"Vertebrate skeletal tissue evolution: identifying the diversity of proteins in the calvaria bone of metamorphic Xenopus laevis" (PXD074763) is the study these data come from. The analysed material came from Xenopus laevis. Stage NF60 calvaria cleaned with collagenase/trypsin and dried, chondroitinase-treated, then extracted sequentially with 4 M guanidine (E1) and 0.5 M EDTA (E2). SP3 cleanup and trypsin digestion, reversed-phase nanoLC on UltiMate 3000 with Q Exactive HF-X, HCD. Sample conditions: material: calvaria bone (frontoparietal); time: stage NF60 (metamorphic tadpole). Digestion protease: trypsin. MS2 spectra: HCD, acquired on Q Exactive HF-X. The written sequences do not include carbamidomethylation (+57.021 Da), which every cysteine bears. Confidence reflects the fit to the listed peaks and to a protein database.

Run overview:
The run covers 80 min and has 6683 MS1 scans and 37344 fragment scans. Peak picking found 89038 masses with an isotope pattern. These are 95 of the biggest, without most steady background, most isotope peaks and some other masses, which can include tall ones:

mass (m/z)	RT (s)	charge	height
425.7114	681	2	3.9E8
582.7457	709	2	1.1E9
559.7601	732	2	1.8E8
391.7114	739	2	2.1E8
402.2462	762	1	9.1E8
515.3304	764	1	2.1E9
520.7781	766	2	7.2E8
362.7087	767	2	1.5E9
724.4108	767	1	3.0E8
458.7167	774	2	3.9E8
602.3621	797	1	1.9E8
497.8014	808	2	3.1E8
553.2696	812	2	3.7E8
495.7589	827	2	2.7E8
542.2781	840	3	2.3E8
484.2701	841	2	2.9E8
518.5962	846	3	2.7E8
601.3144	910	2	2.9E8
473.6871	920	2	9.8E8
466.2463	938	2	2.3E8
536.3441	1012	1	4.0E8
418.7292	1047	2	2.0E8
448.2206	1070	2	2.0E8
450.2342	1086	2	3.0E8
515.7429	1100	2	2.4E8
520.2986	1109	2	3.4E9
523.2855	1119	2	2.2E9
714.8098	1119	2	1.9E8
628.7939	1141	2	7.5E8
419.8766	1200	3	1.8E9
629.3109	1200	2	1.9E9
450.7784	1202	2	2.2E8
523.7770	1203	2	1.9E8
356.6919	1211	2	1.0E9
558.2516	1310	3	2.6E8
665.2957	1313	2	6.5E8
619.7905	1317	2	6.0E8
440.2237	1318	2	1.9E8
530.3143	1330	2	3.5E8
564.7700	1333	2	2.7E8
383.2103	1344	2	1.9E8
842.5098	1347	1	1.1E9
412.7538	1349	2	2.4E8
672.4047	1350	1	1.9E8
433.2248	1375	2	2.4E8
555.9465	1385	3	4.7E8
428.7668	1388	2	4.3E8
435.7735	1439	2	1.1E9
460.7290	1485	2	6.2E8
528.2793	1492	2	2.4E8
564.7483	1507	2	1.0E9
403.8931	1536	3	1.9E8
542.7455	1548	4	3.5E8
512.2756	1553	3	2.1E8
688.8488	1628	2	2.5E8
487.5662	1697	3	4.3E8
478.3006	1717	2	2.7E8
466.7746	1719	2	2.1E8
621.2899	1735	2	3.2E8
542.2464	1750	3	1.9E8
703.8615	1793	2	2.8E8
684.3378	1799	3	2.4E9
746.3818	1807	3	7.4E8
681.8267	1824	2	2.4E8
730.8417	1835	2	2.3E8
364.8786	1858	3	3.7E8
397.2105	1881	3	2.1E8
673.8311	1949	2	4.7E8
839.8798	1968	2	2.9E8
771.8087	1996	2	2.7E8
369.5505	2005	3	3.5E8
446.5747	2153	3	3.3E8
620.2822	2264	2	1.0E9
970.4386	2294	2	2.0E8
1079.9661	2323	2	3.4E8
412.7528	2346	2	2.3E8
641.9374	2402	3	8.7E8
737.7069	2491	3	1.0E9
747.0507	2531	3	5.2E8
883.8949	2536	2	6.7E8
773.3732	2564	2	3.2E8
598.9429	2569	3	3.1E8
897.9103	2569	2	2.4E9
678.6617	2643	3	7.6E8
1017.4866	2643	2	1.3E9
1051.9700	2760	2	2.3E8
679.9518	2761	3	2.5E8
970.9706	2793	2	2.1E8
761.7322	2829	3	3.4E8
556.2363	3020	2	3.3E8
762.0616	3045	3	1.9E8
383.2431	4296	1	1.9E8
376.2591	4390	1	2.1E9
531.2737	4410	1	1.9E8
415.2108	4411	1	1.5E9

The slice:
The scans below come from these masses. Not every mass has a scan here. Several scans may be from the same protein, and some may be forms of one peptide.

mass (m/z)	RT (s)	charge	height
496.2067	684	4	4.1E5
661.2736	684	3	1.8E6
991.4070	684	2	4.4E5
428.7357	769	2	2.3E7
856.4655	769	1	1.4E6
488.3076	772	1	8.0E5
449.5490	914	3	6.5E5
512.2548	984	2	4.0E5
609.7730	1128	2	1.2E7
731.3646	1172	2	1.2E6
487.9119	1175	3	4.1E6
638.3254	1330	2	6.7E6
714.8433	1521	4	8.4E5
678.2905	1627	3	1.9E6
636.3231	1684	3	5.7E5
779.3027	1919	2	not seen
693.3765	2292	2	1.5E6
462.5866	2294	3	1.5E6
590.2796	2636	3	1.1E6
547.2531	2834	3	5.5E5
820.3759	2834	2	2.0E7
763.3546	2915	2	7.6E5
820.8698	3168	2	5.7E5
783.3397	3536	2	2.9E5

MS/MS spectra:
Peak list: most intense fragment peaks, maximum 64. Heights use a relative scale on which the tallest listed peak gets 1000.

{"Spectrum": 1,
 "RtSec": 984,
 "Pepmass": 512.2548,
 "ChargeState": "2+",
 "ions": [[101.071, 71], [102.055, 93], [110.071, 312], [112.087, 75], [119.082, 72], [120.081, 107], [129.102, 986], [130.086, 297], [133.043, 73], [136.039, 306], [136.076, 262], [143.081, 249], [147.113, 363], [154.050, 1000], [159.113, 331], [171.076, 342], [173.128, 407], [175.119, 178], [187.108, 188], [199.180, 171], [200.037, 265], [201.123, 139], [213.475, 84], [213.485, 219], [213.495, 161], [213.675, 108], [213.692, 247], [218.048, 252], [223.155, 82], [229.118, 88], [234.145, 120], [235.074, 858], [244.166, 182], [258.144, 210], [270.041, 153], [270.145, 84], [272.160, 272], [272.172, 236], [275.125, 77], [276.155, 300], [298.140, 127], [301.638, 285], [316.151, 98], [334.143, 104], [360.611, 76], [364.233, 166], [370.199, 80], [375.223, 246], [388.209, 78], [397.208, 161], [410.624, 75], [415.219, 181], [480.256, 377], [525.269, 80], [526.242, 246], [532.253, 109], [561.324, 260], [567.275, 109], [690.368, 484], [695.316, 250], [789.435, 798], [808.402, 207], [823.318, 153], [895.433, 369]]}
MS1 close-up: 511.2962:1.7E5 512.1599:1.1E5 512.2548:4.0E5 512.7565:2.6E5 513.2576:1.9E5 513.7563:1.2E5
Ion assignments: -
Call: no peptide assigned

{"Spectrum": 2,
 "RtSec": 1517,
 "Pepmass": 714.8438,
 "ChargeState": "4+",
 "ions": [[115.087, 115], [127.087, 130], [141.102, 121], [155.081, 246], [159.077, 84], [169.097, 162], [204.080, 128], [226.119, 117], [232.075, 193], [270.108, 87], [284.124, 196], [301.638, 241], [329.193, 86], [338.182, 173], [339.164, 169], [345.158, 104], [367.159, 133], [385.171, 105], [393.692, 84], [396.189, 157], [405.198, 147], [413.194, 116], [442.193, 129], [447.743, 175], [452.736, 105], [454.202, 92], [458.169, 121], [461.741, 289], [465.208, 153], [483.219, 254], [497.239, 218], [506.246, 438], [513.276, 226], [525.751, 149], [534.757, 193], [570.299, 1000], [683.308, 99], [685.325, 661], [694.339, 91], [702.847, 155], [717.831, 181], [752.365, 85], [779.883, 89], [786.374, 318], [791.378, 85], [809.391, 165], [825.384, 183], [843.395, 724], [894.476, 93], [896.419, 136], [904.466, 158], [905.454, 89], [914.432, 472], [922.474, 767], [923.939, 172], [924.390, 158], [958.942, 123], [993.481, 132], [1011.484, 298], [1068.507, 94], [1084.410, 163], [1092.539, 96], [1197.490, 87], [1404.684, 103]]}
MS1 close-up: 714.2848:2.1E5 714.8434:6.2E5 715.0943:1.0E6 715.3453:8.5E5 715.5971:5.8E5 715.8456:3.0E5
Ion assignments: -
Call: no reliable match

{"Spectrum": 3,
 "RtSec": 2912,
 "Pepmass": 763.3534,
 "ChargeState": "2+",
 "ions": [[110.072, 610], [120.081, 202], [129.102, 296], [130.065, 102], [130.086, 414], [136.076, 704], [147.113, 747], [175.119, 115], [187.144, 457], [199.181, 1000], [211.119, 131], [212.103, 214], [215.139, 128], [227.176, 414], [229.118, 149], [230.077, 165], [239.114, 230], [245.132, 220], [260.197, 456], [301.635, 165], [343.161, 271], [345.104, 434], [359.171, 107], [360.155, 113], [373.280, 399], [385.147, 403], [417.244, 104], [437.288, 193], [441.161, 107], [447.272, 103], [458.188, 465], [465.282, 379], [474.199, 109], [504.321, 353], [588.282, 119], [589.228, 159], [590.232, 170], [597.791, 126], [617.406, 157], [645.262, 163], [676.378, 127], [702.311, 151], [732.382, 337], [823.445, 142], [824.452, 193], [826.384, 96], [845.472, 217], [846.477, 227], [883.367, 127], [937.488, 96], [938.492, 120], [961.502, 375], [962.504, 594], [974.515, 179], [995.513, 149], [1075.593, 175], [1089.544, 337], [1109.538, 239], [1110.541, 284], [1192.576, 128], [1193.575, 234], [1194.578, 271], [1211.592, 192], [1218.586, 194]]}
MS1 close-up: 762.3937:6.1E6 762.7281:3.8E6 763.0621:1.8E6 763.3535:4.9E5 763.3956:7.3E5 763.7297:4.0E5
Ion assignments: 175.119 y1+ +R; 417.244 y3+ +LE; 732.382 y6+ +SEV; 845.472 y7+ +L; 974.515 y8+ +E; 1089.544 y9+ +D; 1218.586 y10+ +E; 136.076 immonium Y; 846.477 y7+ isotope
Call: SGYEDELSEVLER
Confidence: 90%
Other possibilities: none found
Protein: Chromogranin-A (Q566G8)

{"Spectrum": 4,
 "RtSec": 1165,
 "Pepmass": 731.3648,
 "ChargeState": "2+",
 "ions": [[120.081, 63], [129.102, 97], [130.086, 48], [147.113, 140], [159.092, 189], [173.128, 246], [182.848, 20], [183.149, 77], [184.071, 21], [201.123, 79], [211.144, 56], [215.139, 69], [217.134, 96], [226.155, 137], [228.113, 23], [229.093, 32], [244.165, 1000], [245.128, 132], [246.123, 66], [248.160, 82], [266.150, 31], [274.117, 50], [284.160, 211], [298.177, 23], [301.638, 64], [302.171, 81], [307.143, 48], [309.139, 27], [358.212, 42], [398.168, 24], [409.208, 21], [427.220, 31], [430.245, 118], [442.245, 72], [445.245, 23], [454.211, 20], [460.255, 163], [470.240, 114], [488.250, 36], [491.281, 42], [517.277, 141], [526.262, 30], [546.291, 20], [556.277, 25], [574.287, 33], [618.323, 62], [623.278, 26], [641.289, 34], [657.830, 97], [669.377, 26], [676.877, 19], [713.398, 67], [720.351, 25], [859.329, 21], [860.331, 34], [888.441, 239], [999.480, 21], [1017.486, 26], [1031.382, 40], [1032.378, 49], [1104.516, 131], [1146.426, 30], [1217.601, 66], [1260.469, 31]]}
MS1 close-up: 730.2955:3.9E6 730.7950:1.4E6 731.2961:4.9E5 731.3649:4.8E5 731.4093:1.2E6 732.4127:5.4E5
Ion assignments: 147.113 y1+ +K; 248.160 y2+ +T; 491.281 y4+ +KD; 720.351 y6+ +ND; 888.441 y8+ +PA; 1017.486 y9+ +E; 1104.516 y10+ +S; 1217.601 y11+ +L; 657.830 y12++ +P; 245.128 b2+ +FP; 358.212 b3+ +L; 445.245 b4+ +S; 574.287 b5+ +E; 129.102 y1-H2O+; 130.086 y1-NH3+; 999.480 y9-H2O+; 556.277 b5-H2O+; 217.134 a2+; 546.291 a5+; 298.177 int PLS; 398.168 int PAND; 427.220 int PLSE; 526.262 int PANDK; 641.289 int PANDKD; 120.081 immonium F
Call: FPLSEPANDKDTK
Confidence: 99%
Other possibilities: none found
Protein: Chromogranin-A (Q566G8)

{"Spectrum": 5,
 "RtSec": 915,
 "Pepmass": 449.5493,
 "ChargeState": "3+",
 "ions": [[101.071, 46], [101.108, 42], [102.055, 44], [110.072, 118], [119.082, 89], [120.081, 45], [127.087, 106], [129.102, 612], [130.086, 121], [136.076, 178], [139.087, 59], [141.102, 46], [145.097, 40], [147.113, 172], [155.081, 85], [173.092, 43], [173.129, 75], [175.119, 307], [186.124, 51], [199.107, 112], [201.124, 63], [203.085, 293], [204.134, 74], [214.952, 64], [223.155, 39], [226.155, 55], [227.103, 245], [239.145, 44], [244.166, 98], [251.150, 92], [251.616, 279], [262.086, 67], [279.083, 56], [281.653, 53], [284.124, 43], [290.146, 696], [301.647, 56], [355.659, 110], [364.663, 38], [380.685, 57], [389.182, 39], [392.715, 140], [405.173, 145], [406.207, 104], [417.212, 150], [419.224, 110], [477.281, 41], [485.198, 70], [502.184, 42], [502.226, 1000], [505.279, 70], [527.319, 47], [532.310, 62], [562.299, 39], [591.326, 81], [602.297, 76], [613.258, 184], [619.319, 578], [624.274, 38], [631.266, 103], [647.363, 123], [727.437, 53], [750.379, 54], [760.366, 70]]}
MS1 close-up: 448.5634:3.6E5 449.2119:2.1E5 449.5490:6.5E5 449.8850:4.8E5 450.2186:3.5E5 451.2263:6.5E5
Ion assignments: 175.119 y1+ +R; 290.146 y2+ +D; 405.173 y3+ +D; 502.226 y4+ +P; 251.616 y4++; 631.266 y5+ +E; 364.663 y6++ +P; 406.207 b3+ +KYN; 505.279 b4+ +V; 562.299 b5+ +G; 281.653 b5++; 619.319 b6+ +G; 485.198 y4-NH3+; 613.258 y5-H2O+; 355.659 y6-H2O++; 389.182 b3-NH3+; 602.297 b6-NH3+; 301.647 b6-NH3++; 101.108 a1+; 477.281 a4+; 591.326 a6+; 127.087 int GP-CO; 155.081 int GP; 199.107 int PE-CO; 227.103 int PE; 284.124 int GPE; 102.055 immonium E; 136.076 immonium Y
Call: KYNVGGPEPDDR
Confidence: 99%
Other possibilities: none found
Protein: Chromogranin-A (Q566G8)

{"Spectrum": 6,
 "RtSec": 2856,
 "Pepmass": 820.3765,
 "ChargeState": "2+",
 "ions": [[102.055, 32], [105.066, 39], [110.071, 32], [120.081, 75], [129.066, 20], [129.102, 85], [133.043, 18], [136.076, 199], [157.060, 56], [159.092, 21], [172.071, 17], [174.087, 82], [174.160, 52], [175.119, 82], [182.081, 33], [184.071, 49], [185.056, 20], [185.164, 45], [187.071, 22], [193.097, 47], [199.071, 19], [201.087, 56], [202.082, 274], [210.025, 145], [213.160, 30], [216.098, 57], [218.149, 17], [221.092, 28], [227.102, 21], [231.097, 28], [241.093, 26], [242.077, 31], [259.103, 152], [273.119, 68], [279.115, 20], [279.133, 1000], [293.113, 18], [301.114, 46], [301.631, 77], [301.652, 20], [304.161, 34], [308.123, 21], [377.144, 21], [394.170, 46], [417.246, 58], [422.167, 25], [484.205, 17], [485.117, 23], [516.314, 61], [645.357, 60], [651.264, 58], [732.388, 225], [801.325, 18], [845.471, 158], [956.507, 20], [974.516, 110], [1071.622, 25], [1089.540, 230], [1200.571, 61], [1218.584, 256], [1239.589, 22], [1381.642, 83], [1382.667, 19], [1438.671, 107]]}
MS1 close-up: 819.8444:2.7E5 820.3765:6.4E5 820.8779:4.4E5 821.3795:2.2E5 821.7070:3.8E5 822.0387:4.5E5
Compared with scan 3, the neutral mass is about 114.05 Da heavier. Shared peaks include that scan's y1+, y3+, y6+, y7+, y8+, y9+ and y10+.
Ion assignments: 175.119 y1+ +R; 304.161 y2+ +E; 417.246 y3+ +L; 516.314 y4+ +V; 645.357 y5+ +E; 732.388 y6+ +S; 845.471 y7+ +L; 974.516 y8+ +E; 1089.540 y9+ +D; 1218.584 y10+ +E; 1381.642 y11+ +Y; 1438.671 y12+ +G; 202.082 b2+ +NS; 259.103 b3+ +G; 422.167 b4+ +Y; 956.507 y8-H2O+; 1200.571 y10-H2O+; 184.071 b2-H2O+; 185.056 b2-NH3+; 241.093 b3-H2O+; 242.077 b3-NH3+; 174.087 a2+; 394.170 a4+; 185.164 int VL-CO; 193.097 int GY-CO; 213.160 int VL; 221.092 int GY; 293.113 int YE; 308.123 int SGY; 102.055 immonium E; 136.076 immonium Y
Call: NSGYEDELSEVLER
Confidence: 99%
Other possibilities: none found
Protein: Chromogranin-A (Q566G8)

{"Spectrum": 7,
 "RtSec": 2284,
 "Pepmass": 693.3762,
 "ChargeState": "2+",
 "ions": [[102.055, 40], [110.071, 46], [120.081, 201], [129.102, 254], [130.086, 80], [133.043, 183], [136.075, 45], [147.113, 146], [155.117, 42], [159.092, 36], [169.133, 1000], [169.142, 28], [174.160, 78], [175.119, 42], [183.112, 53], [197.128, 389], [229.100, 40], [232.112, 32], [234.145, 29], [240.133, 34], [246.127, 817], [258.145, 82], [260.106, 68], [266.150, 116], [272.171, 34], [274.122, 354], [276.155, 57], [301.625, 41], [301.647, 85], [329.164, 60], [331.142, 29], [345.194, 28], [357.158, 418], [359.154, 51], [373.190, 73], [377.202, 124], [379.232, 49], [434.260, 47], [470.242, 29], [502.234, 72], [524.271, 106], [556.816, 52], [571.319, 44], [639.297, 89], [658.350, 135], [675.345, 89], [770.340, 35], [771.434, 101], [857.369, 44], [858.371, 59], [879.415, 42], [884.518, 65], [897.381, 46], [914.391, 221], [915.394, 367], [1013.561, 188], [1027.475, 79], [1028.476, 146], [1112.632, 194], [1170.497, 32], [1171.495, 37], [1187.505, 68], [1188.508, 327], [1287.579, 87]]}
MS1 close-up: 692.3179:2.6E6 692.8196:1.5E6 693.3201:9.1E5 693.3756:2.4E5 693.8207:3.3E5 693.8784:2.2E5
Ion assignments: 147.113 y1+ +K; 234.145 y2+ +S; 434.260 y4+ +SL; 571.319 y5+ +H; 658.350 y6+ +S; 771.434 y7+ +I; 884.518 y8+ +I; 1013.561 y9+ +E; 1112.632 y10+ +V; 556.816 y10++; 274.122 b2+ +CI; 373.190 b3+ +V; 502.234 b4+ +E; 129.102 y1-H2O+; 130.086 y1-NH3+; 133.043 a1+; 246.127 a2+; 345.194 a3+; 102.055 immonium E; 110.071 immonium H
Call: CIVEIISHSLSK
Confidence: 99%
Other possibilities: none found
Protein: Chromogranin-A (Q566G8)

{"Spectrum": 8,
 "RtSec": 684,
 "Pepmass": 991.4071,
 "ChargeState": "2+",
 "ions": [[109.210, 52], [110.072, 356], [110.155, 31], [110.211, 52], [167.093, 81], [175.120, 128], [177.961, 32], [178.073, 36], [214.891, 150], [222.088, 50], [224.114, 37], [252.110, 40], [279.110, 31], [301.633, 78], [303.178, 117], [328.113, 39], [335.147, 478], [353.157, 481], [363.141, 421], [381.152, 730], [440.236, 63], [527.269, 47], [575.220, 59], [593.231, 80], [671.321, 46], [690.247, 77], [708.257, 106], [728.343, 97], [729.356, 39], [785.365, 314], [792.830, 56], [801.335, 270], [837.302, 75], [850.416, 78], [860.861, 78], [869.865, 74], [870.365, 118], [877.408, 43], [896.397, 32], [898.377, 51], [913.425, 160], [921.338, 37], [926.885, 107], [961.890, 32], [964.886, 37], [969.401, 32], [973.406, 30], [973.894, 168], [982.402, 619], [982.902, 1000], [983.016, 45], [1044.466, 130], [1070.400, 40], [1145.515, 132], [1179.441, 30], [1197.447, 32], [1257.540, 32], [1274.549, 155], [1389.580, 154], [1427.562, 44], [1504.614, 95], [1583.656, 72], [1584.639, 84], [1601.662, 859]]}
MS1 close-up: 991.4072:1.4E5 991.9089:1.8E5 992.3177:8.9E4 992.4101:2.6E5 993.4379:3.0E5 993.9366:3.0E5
Ion assignments: 175.120 y1+ +R; 303.178 y2+ +Q; 440.236 y3+ +H; 527.269 y4+ +S; 671.321 y6+ +GS; 728.343 y7+ +G; 785.365 y8+ +G; 913.425 y9+ +Q; 1044.466 y10+ +M; 1145.515 y11+ +T; 1274.549 y12+ +E; 1389.580 y13+ +D; 1504.614 y14+ +D; 1601.662 y15+ +P; 801.335 y15++; 869.865 y16++ +H; 898.377 y17++ +G; 926.885 y18++ +G; 381.152 b4+; 593.231 b6+ +PD; 708.257 b7+ +D; 837.302 b8+ +E; 1197.447 b11+ +TMQ; 896.397 y9-NH3+; 1257.540 y12-NH3+; 1583.656 y15-H2O+; 1584.639 y15-NH3+; 860.861 y16-H2O++; 363.141 b4-H2O+; 575.220 b6-H2O+; 690.247 b7-H2O+; 1179.441 b11-H2O+; 353.157 a4+; 982.402 parent-H2O++; 982.902 parent-NH3++; 252.110 int GGH; 328.113 int PDD; 110.072 immonium H; 870.365 y16++ isotope
Call: EGGHPDDETMQGGGSSHQR
Confidence: 99%
Other possibilities: none found
Protein: Chromogranin-A (Q566G8)

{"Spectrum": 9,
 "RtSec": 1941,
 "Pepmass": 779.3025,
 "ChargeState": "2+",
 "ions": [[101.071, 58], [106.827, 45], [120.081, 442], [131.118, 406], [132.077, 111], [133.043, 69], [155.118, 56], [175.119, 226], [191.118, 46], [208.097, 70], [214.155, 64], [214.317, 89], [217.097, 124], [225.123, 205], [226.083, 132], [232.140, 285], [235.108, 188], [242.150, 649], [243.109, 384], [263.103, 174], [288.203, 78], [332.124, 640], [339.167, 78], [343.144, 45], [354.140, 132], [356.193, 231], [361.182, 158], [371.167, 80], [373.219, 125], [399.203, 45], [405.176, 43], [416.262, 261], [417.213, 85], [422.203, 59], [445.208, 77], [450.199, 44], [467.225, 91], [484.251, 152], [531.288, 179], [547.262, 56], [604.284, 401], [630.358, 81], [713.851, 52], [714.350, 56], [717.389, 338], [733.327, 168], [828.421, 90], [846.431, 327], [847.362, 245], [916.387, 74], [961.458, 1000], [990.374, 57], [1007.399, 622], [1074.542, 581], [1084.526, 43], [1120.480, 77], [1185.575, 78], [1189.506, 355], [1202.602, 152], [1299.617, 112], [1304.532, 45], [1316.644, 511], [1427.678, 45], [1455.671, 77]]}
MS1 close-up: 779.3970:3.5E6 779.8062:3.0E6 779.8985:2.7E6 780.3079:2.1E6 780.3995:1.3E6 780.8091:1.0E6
Ion assignments: -
Call: no peptide assigned

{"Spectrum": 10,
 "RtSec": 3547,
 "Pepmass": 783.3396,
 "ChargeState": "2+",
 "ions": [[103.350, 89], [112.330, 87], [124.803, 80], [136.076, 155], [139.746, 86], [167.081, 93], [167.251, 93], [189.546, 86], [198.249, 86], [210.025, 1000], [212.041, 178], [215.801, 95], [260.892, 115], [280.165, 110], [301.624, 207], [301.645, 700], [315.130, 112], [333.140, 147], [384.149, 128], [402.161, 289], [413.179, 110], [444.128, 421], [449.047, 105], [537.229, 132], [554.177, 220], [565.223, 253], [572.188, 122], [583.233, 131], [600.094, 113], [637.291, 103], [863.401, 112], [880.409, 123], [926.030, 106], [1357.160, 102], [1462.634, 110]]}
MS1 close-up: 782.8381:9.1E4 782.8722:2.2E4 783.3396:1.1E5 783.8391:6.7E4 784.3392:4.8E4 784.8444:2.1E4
Ion assignments: -
Call: unassigned

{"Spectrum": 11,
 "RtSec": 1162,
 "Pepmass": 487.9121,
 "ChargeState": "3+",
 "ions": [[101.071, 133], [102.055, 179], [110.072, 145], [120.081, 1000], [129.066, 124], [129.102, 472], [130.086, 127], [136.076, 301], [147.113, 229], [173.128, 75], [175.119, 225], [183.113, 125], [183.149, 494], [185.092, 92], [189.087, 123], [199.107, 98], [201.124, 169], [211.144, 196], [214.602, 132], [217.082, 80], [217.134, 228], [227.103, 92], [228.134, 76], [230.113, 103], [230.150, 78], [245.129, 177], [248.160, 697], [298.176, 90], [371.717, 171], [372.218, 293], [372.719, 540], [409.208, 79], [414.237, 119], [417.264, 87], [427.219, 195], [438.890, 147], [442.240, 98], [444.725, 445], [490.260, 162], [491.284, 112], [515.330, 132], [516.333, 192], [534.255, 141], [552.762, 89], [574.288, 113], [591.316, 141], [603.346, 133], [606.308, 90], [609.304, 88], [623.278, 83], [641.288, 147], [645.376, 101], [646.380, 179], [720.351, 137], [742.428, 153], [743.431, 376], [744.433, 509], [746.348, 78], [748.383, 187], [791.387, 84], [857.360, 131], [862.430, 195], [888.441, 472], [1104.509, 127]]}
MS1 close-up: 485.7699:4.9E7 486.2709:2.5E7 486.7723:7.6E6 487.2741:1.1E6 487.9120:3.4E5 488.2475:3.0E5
The same neutral mass as scan 4, in a different charge state and at about the same time. The peaks in common include that scan's b2+, b5+, y1+, y2+, y4+, y6+, y8+ and y10+.
Ion assignments: 147.113 y1+ +K; 248.160 y2+ +T; 491.284 y4+ +KD; 606.308 y5+ +D; 720.351 y6+ +N; 791.387 y7+ +A; 888.441 y8+ +P; 444.725 y8++; 1104.509 y10+ +SE; 552.762 y10++; 609.304 y11++ +L; 438.890 y12+++ +P; 245.129 b2+ +FP; 574.288 b5+ +LSE; 129.102 y1-H2O+; 130.086 y1-NH3+; 230.150 y2-H2O+; 217.134 a2+; 298.176 int PLS; 427.219 int PLSE; 641.288 int PANDKD; 102.055 immonium E; 120.081 immonium F
Call: FPLSEPANDKDTK
Confidence: 99%
Other possibilities: none found
Protein: Chromogranin-A (Q566G8)

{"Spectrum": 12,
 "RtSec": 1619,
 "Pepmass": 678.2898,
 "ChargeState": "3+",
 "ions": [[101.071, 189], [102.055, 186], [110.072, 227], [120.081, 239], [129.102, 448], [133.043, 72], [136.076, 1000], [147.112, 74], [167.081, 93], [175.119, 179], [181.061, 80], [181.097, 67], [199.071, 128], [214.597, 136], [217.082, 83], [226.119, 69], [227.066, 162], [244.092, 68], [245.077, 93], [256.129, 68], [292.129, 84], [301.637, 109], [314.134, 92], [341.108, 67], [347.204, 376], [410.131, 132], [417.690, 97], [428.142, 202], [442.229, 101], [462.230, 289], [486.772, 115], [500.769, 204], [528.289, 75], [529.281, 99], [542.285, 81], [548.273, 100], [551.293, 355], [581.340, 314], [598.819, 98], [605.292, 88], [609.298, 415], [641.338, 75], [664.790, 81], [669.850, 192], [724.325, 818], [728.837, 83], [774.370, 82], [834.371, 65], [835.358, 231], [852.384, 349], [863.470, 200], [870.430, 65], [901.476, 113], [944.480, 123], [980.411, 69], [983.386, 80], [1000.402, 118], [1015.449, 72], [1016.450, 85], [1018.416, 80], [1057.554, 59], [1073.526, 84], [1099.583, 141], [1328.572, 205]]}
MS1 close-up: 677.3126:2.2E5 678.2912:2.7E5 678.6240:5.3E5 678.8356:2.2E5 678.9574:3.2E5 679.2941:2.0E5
Ion assignments: 175.119 y1+ +R; 347.204 y3+ +AT; 462.230 y4+ +D; 609.298 y5+ +F; 724.325 y6+ +D; 852.384 y7+ +Q; 1015.449 y8+ +Y; 1328.572 y11+ +PSE; 664.790 y11++; 728.837 y12++ +K; 245.077 b2+ +ED; 1018.416 b9+; 834.371 y7-H2O+; 835.358 y7-NH3+; 417.690 y7-H2O++; 227.066 b2-H2O+; 341.108 b3-H2O+; 428.142 b4-H2O+; 1000.402 b9-H2O+; 102.055 a1+; 217.082 a2+; 244.092 int QD; 292.129 int YQ; 314.134 int PSE; 442.229 int KPSE; 101.071 immonium Q; 120.081 immonium F; 136.076 immonium Y; 1016.450 y8+ isotope
Call: EDNSMKPSEYQDFDATR
Confidence: 99%
Other possibilities: none found
Protein: Chromogranin-A (Q566G8)

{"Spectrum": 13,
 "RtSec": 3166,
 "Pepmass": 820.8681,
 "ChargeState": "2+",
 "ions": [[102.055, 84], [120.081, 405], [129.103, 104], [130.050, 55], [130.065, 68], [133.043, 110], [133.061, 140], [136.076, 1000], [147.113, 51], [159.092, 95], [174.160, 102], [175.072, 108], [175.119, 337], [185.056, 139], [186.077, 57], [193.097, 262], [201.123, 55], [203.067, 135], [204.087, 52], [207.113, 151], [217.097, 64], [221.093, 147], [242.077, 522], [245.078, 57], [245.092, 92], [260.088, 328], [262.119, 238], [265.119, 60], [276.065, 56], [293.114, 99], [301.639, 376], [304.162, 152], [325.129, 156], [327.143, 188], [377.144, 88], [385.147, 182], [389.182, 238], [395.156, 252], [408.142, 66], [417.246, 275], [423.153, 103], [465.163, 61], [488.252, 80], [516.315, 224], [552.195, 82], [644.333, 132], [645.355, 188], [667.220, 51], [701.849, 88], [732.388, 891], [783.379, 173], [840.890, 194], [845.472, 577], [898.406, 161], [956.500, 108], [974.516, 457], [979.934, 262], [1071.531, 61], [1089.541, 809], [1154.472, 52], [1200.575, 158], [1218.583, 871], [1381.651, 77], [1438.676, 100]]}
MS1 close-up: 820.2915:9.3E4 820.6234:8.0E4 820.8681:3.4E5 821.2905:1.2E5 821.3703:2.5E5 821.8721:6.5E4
Against scan 6, this peptide measures about 0.98 Da heavier. Shared peaks include scan 6's y5+, y6+, y7+, y8+, y9+, y10+, y11+ and y12+. Shifted by that mass: that scan's b2+ to 203.067, b3+ to 260.088, b4+ to 423.153.
Ion assignments: 175.119 y1+ +R; 304.162 y2+ +E; 417.246 y3+ +L; 516.315 y4+ +V; 645.355 y5+ +E; 732.388 y6+ +S; 845.472 y7+ +L; 974.516 y8+ +E; 1089.541 y9+ +D; 1218.583 y10+ +E; 1381.651 y11+ +Y; 1438.676 y12+ +G; 203.067 b2+ +N(deam)S; 260.088 b3+ +G; 423.153 b4+ +Y; 552.195 b5+ +E; 667.220 b6+ +D; 956.500 y8-H2O+; 1071.531 y9-H2O+; 1200.575 y10-H2O+; 185.056 b2-H2O+; 242.077 b3-H2O+; 175.072 a2+; 395.156 a4+; 193.097 int GY-CO; 201.123 int LS; 221.093 int GY; 245.078 int ED; 265.119 int YE-CO; 293.114 int YE; 408.142 int YED; 465.163 int GYED; 102.055 immonium E; 136.076 immonium Y
Call: N(deam)SGYEDELSEVLER
Confidence: 98%
Other possibilities: none found
Protein: Chromogranin-A (Q566G8)

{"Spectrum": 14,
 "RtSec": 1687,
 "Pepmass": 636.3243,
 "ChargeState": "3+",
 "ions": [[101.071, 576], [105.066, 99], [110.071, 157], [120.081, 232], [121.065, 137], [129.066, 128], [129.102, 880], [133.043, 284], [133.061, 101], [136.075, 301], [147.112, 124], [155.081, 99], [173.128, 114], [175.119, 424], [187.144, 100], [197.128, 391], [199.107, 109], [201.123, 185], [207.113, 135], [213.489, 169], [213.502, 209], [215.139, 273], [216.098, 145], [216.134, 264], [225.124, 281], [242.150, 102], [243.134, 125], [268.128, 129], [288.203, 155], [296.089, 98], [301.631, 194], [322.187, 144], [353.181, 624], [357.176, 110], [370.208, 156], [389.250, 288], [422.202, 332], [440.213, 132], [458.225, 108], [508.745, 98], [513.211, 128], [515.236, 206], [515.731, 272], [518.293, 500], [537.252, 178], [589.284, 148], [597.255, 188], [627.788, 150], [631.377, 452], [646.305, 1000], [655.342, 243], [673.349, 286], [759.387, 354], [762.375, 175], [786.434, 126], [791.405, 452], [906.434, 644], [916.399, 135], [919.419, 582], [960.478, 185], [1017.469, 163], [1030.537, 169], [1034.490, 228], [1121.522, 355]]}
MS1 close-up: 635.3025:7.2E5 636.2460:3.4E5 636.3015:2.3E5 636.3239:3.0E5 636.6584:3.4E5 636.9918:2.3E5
Ion assignments: 175.119 y1+ +R; 288.203 y2+ +L; 389.250 y3+ +T; 518.293 y4+ +E; 631.377 y5+ +L; 791.405 y6+ +C; 906.434 y7+ +D; 1034.490 y8+ +Q; 1121.522 y9+ +S; 216.134 b2+ +SK; 673.349 b7+; 786.434 b8+ +I; 1017.469 y8-NH3+; 508.745 y8-H2O++; 199.107 b2-NH3+; 655.342 b7-H2O+; 357.176 int PSTA; 458.225 int PSTAT; 101.071 immonium Q; 133.043 immonium C(cam)
Call: SKPSTATISQDCLETLR
Confidence: 99%
Other possibilities: none found
Protein: Chromogranin-A (Q566G8)

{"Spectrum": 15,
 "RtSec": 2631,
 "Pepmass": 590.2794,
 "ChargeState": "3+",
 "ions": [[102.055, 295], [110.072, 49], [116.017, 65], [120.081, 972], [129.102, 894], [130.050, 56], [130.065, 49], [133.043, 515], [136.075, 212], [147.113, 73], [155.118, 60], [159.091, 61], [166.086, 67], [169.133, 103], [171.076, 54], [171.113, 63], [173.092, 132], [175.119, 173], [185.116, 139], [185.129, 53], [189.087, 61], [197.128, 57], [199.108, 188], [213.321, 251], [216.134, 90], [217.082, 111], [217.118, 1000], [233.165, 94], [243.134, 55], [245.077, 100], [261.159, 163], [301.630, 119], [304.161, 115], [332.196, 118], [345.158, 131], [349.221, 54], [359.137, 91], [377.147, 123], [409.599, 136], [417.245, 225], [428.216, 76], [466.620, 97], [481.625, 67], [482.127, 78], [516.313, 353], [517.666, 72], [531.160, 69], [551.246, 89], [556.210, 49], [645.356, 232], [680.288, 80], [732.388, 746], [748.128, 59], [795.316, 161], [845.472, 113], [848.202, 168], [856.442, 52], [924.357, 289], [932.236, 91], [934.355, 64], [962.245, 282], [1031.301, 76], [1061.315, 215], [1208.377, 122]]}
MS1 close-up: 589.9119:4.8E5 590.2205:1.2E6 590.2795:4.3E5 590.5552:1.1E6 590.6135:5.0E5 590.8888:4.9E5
Relative to scan 13, the neutral mass is about 128.09 Da heavier. The peaks in common include that scan's y1+, y2+, y3+, y4+, y5+, y6+ and y7+. Moved by the same mass: scan 13's b4+ to 551.246 (b5+ here), b5+ to 680.288 (b6+ here), b6+ to 795.316 (b7+ here).
Ion assignments: 175.119 y1+ +R; 304.161 y2+ +E; 417.245 y3+ +L; 516.313 y4+ +V; 645.356 y5+ +E; 732.388 y6+ +S; 845.472 y7+ +L; 166.086 b3++ +KN(deam)S; 551.246 b5+ +GY; 680.288 b6+ +E; 795.316 b7+ +D; 924.357 b8+ +E; 216.134 a2+; 102.055 immonium E; 136.075 immonium Y
Call: KN(deam)SGYEDELSEVLER
Confidence: 95%
Other possibilities: none found
Protein: Chromogranin-A (Q566G8)

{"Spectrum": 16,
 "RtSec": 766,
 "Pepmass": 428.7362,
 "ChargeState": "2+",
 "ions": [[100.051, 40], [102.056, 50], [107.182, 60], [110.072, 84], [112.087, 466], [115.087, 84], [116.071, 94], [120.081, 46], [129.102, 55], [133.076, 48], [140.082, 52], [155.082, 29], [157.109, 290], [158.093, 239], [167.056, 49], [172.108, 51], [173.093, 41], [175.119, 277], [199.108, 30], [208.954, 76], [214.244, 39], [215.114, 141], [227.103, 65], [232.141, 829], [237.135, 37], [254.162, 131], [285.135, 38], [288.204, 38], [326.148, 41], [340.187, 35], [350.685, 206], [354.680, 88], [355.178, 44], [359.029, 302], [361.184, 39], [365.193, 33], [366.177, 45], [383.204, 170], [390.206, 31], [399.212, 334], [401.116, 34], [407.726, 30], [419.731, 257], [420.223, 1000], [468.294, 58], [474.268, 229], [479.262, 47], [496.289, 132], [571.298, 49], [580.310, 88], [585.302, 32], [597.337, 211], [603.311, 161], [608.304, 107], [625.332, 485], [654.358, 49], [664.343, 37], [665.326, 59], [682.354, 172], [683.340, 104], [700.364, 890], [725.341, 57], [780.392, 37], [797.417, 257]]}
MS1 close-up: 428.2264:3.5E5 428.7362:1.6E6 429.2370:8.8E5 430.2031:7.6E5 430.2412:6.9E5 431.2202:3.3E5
Ion assignments: 175.119 y1+ +R; 232.141 y2+ +G; 361.184 y3+ +E; 474.268 y4+ +L; 603.311 y5+ +E; 700.364 y6+ +P; 350.685 y6++; 254.162 b2+ +RP; 383.204 b3+ +E; 496.289 b4+ +L; 625.332 b5+ +E; 682.354 b6+ +G; 157.109 y1-H2O+; 158.093 y1-NH3+; 215.114 y2-NH3+; 585.302 y5-H2O+; 683.340 y6-NH3+; 237.135 b2-NH3+; 365.193 b3-H2O+; 366.177 b3-NH3+; 479.262 b4-NH3+; 608.304 b5-NH3+; 664.343 b6-H2O+; 665.326 b6-NH3+; 468.294 a4+; 597.337 a5+; 654.358 a6+; 419.731 parent-H2O++; 420.223 parent-NH3++; 199.108 int PE-CO; 227.103 int PE; 340.187 int PEL; 102.056 immonium E; 112.087 immonium R-NH3
Call: RPELEGR
Confidence: 99%
Other possibilities: none found
Protein: Chromogranin-A (Q566G8)

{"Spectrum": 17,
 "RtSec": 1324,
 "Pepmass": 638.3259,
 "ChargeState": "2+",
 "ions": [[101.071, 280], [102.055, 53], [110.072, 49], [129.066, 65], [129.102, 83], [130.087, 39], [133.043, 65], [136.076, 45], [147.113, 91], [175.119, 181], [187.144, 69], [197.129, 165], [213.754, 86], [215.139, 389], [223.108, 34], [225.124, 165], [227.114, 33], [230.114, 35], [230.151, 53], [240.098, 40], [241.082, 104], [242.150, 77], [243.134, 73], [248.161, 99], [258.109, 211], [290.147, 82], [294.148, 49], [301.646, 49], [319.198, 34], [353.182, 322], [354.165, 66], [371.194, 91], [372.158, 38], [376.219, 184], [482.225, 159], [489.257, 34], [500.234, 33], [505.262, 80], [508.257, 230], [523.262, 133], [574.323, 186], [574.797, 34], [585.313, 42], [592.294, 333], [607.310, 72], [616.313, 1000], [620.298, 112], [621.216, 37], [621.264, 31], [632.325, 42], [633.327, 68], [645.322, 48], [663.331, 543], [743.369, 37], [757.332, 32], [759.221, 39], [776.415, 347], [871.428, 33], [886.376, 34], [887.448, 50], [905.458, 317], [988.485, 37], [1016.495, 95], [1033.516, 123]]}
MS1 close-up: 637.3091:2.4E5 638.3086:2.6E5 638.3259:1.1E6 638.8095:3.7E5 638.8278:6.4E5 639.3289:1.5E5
Ion assignments: 147.113 y1+ +K; 248.161 y2+ +T; 319.198 y3+ +A; 376.219 y4+ +G; 505.262 y5+ +E; 592.294 y6+ +S; 663.331 y7+ +A; 776.415 y8+ +L; 905.458 y9+ +E; 1033.516 y10+ +Q; 243.134 b2+ +EL; 371.194 b3+ +Q; 500.234 b4+ +E; 129.102 y1-H2O+; 130.087 y1-NH3+; 230.151 y2-H2O+; 645.322 y7-H2O+; 887.448 y9-H2O+; 1016.495 y10-NH3+; 508.257 y10-H2O++; 225.124 b2-H2O+; 353.182 b3-H2O+; 354.165 b3-NH3+; 482.225 b4-H2O+; 102.055 a1+; 215.139 a2+; 129.066 int GA; 230.114 int GAT; 240.098 int QE-H2O; 242.150 int LQ; 258.109 int QE; 101.071 immonium Q
Call: ELQELASEGATK
Confidence: 99%
Other possibilities: none found
Protein: Chromogranin-A (Q566G8)

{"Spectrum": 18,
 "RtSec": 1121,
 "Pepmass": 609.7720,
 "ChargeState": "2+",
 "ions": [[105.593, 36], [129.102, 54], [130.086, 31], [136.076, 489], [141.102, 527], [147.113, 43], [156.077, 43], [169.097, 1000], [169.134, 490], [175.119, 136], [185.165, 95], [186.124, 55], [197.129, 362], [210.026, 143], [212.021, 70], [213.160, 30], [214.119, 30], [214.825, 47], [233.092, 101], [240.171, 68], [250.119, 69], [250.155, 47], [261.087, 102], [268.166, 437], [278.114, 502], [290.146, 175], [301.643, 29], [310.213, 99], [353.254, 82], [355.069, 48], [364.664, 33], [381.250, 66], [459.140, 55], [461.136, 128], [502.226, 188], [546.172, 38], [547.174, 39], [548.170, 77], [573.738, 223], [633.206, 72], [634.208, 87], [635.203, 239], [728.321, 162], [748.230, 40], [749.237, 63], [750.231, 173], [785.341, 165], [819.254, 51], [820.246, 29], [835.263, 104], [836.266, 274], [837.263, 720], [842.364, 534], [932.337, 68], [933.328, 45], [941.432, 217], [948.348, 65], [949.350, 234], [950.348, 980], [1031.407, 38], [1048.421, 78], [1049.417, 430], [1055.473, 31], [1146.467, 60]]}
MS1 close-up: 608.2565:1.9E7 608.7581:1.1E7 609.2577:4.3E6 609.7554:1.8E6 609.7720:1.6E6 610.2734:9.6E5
Relative to scan 5, the neutral mass is about 128.10 Da lighter. Shared peaks include scan 5's y1+, y2+, y4+ and y6++. Shifted by that mass: scan 5's b3+ to 278.114 (b2+ here).
Ion assignments: 175.119 y1+ +R; 290.146 y2+ +D; 502.226 y4+ +PD; 728.321 y6+ +PE; 364.664 y6++; 785.341 y7+ +G; 842.364 y8+ +G; 941.432 y9+ +V; 1055.473 y10+ +N; 278.114 b2+ +YN; 261.087 b2-NH3+; 250.119 a2+; 214.119 int VGG; 136.076 immonium Y
Call: YNVGGPEPDDR
Confidence: 99%
Other possibilities: none found
Protein: Chromogranin-A (Q566G8)

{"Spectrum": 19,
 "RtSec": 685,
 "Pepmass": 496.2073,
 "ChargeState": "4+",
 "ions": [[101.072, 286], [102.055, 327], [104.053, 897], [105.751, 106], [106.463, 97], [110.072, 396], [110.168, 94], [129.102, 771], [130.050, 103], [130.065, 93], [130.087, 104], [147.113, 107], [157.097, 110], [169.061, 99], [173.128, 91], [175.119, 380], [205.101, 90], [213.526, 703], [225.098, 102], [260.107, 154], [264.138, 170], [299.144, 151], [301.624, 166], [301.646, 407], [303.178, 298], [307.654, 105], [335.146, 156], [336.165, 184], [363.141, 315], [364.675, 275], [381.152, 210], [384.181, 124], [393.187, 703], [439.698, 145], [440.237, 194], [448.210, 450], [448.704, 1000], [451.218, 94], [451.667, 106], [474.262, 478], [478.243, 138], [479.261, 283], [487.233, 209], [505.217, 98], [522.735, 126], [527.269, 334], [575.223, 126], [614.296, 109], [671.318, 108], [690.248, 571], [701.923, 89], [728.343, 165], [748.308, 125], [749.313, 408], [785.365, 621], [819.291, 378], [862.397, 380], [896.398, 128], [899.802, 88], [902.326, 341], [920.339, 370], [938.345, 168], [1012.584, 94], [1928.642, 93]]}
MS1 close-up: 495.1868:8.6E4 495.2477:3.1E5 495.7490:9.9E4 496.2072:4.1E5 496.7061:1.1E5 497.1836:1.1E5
The same neutral mass as scan 8, at another charge and at about the same time. Shared peaks include that scan's b4+, y1+, y2+, y3+, y4+, y6+, y7+ and y8+.
Ion assignments: 175.119 y1+ +R; 303.178 y2+ +Q; 440.237 y3+ +H; 527.269 y4+ +S; 264.138 y4++; 614.296 y5+ +S; 307.654 y5++; 671.318 y6+ +G; 336.165 y6++; 728.343 y7+ +G; 364.675 y7++; 785.365 y8+ +G; 393.187 y8++; 522.735 y10++ +MQ; 381.152 b4+; 938.345 b9+; 299.144 y5-NH3++; 384.181 y8-H2O++; 896.398 y9-NH3+; 448.210 y9-H2O++; 448.704 y9-NH3++; 169.061 b2-H2O+; 363.141 b4-H2O+; 575.223 b6-H2O+; 690.248 b7-H2O+; 819.291 b8-H2O+; 920.339 b9-H2O+; 102.055 a1+; 225.098 int SH; 260.107 int MQ; 101.072 immonium Q; 104.053 immonium M; 110.072 immonium H
Call: EGGHPDDETMQGGGSSHQR
Confidence: 99%
Other possibilities: none found
Protein: Chromogranin-A (Q566G8)

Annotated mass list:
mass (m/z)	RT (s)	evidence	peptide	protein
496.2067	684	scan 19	EGGHPDDETMQGGGSSHQR	Chromogranin-A (Q566G8)
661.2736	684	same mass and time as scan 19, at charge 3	EGGHPDDETMQGGGSSHQR	Chromogranin-A (Q566G8)
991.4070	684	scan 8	EGGHPDDETMQGGGSSHQR	Chromogranin-A (Q566G8)
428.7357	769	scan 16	RPELEGR	Chromogranin-A (Q566G8)
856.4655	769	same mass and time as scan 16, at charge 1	RPELEGR	Chromogranin-A (Q566G8)
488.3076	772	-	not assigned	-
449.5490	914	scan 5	KYNVGGPEPDDR	Chromogranin-A (Q566G8)
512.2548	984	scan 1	not assigned	-
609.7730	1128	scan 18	YNVGGPEPDDR	Chromogranin-A (Q566G8)
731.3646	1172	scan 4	FPLSEPANDKDTK	Chromogranin-A (Q566G8)
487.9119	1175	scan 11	FPLSEPANDKDTK	Chromogranin-A (Q566G8)
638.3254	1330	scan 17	ELQELASEGATK	Chromogranin-A (Q566G8)
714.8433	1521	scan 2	not assigned	-
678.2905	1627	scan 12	EDNSMKPSEYQDFDATR	Chromogranin-A (Q566G8)
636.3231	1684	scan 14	SKPSTATISQDCLETLR	Chromogranin-A (Q566G8)
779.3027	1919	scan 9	not assigned	-
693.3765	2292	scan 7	CIVEIISHSLSK	Chromogranin-A (Q566G8)
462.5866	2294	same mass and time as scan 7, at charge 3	CIVEIISHSLSK	Chromogranin-A (Q566G8)
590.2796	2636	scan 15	KN(deam)SGYEDELSEVLER	Chromogranin-A (Q566G8)
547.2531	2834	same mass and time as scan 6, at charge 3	NSGYEDELSEVLER	Chromogranin-A (Q566G8)
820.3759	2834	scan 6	NSGYEDELSEVLER	Chromogranin-A (Q566G8)
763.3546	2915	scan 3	SGYEDELSEVLER	Chromogranin-A (Q566G8)
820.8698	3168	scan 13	N(deam)SGYEDELSEVLER	Chromogranin-A (Q566G8)
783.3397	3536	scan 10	not assigned	-

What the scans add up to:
- Scans 3, 4, 5, 6, 7, 8, 11, 12, 13, 14, 15, 16, 17, 18 and 19: 12 peptides of Chromogranin-A (Q566G8). These scans cover residues 50-62, 66-92, 109-120, 127-141, 294-310, 317-335, 389-400 and 420-426 of its 464 residues.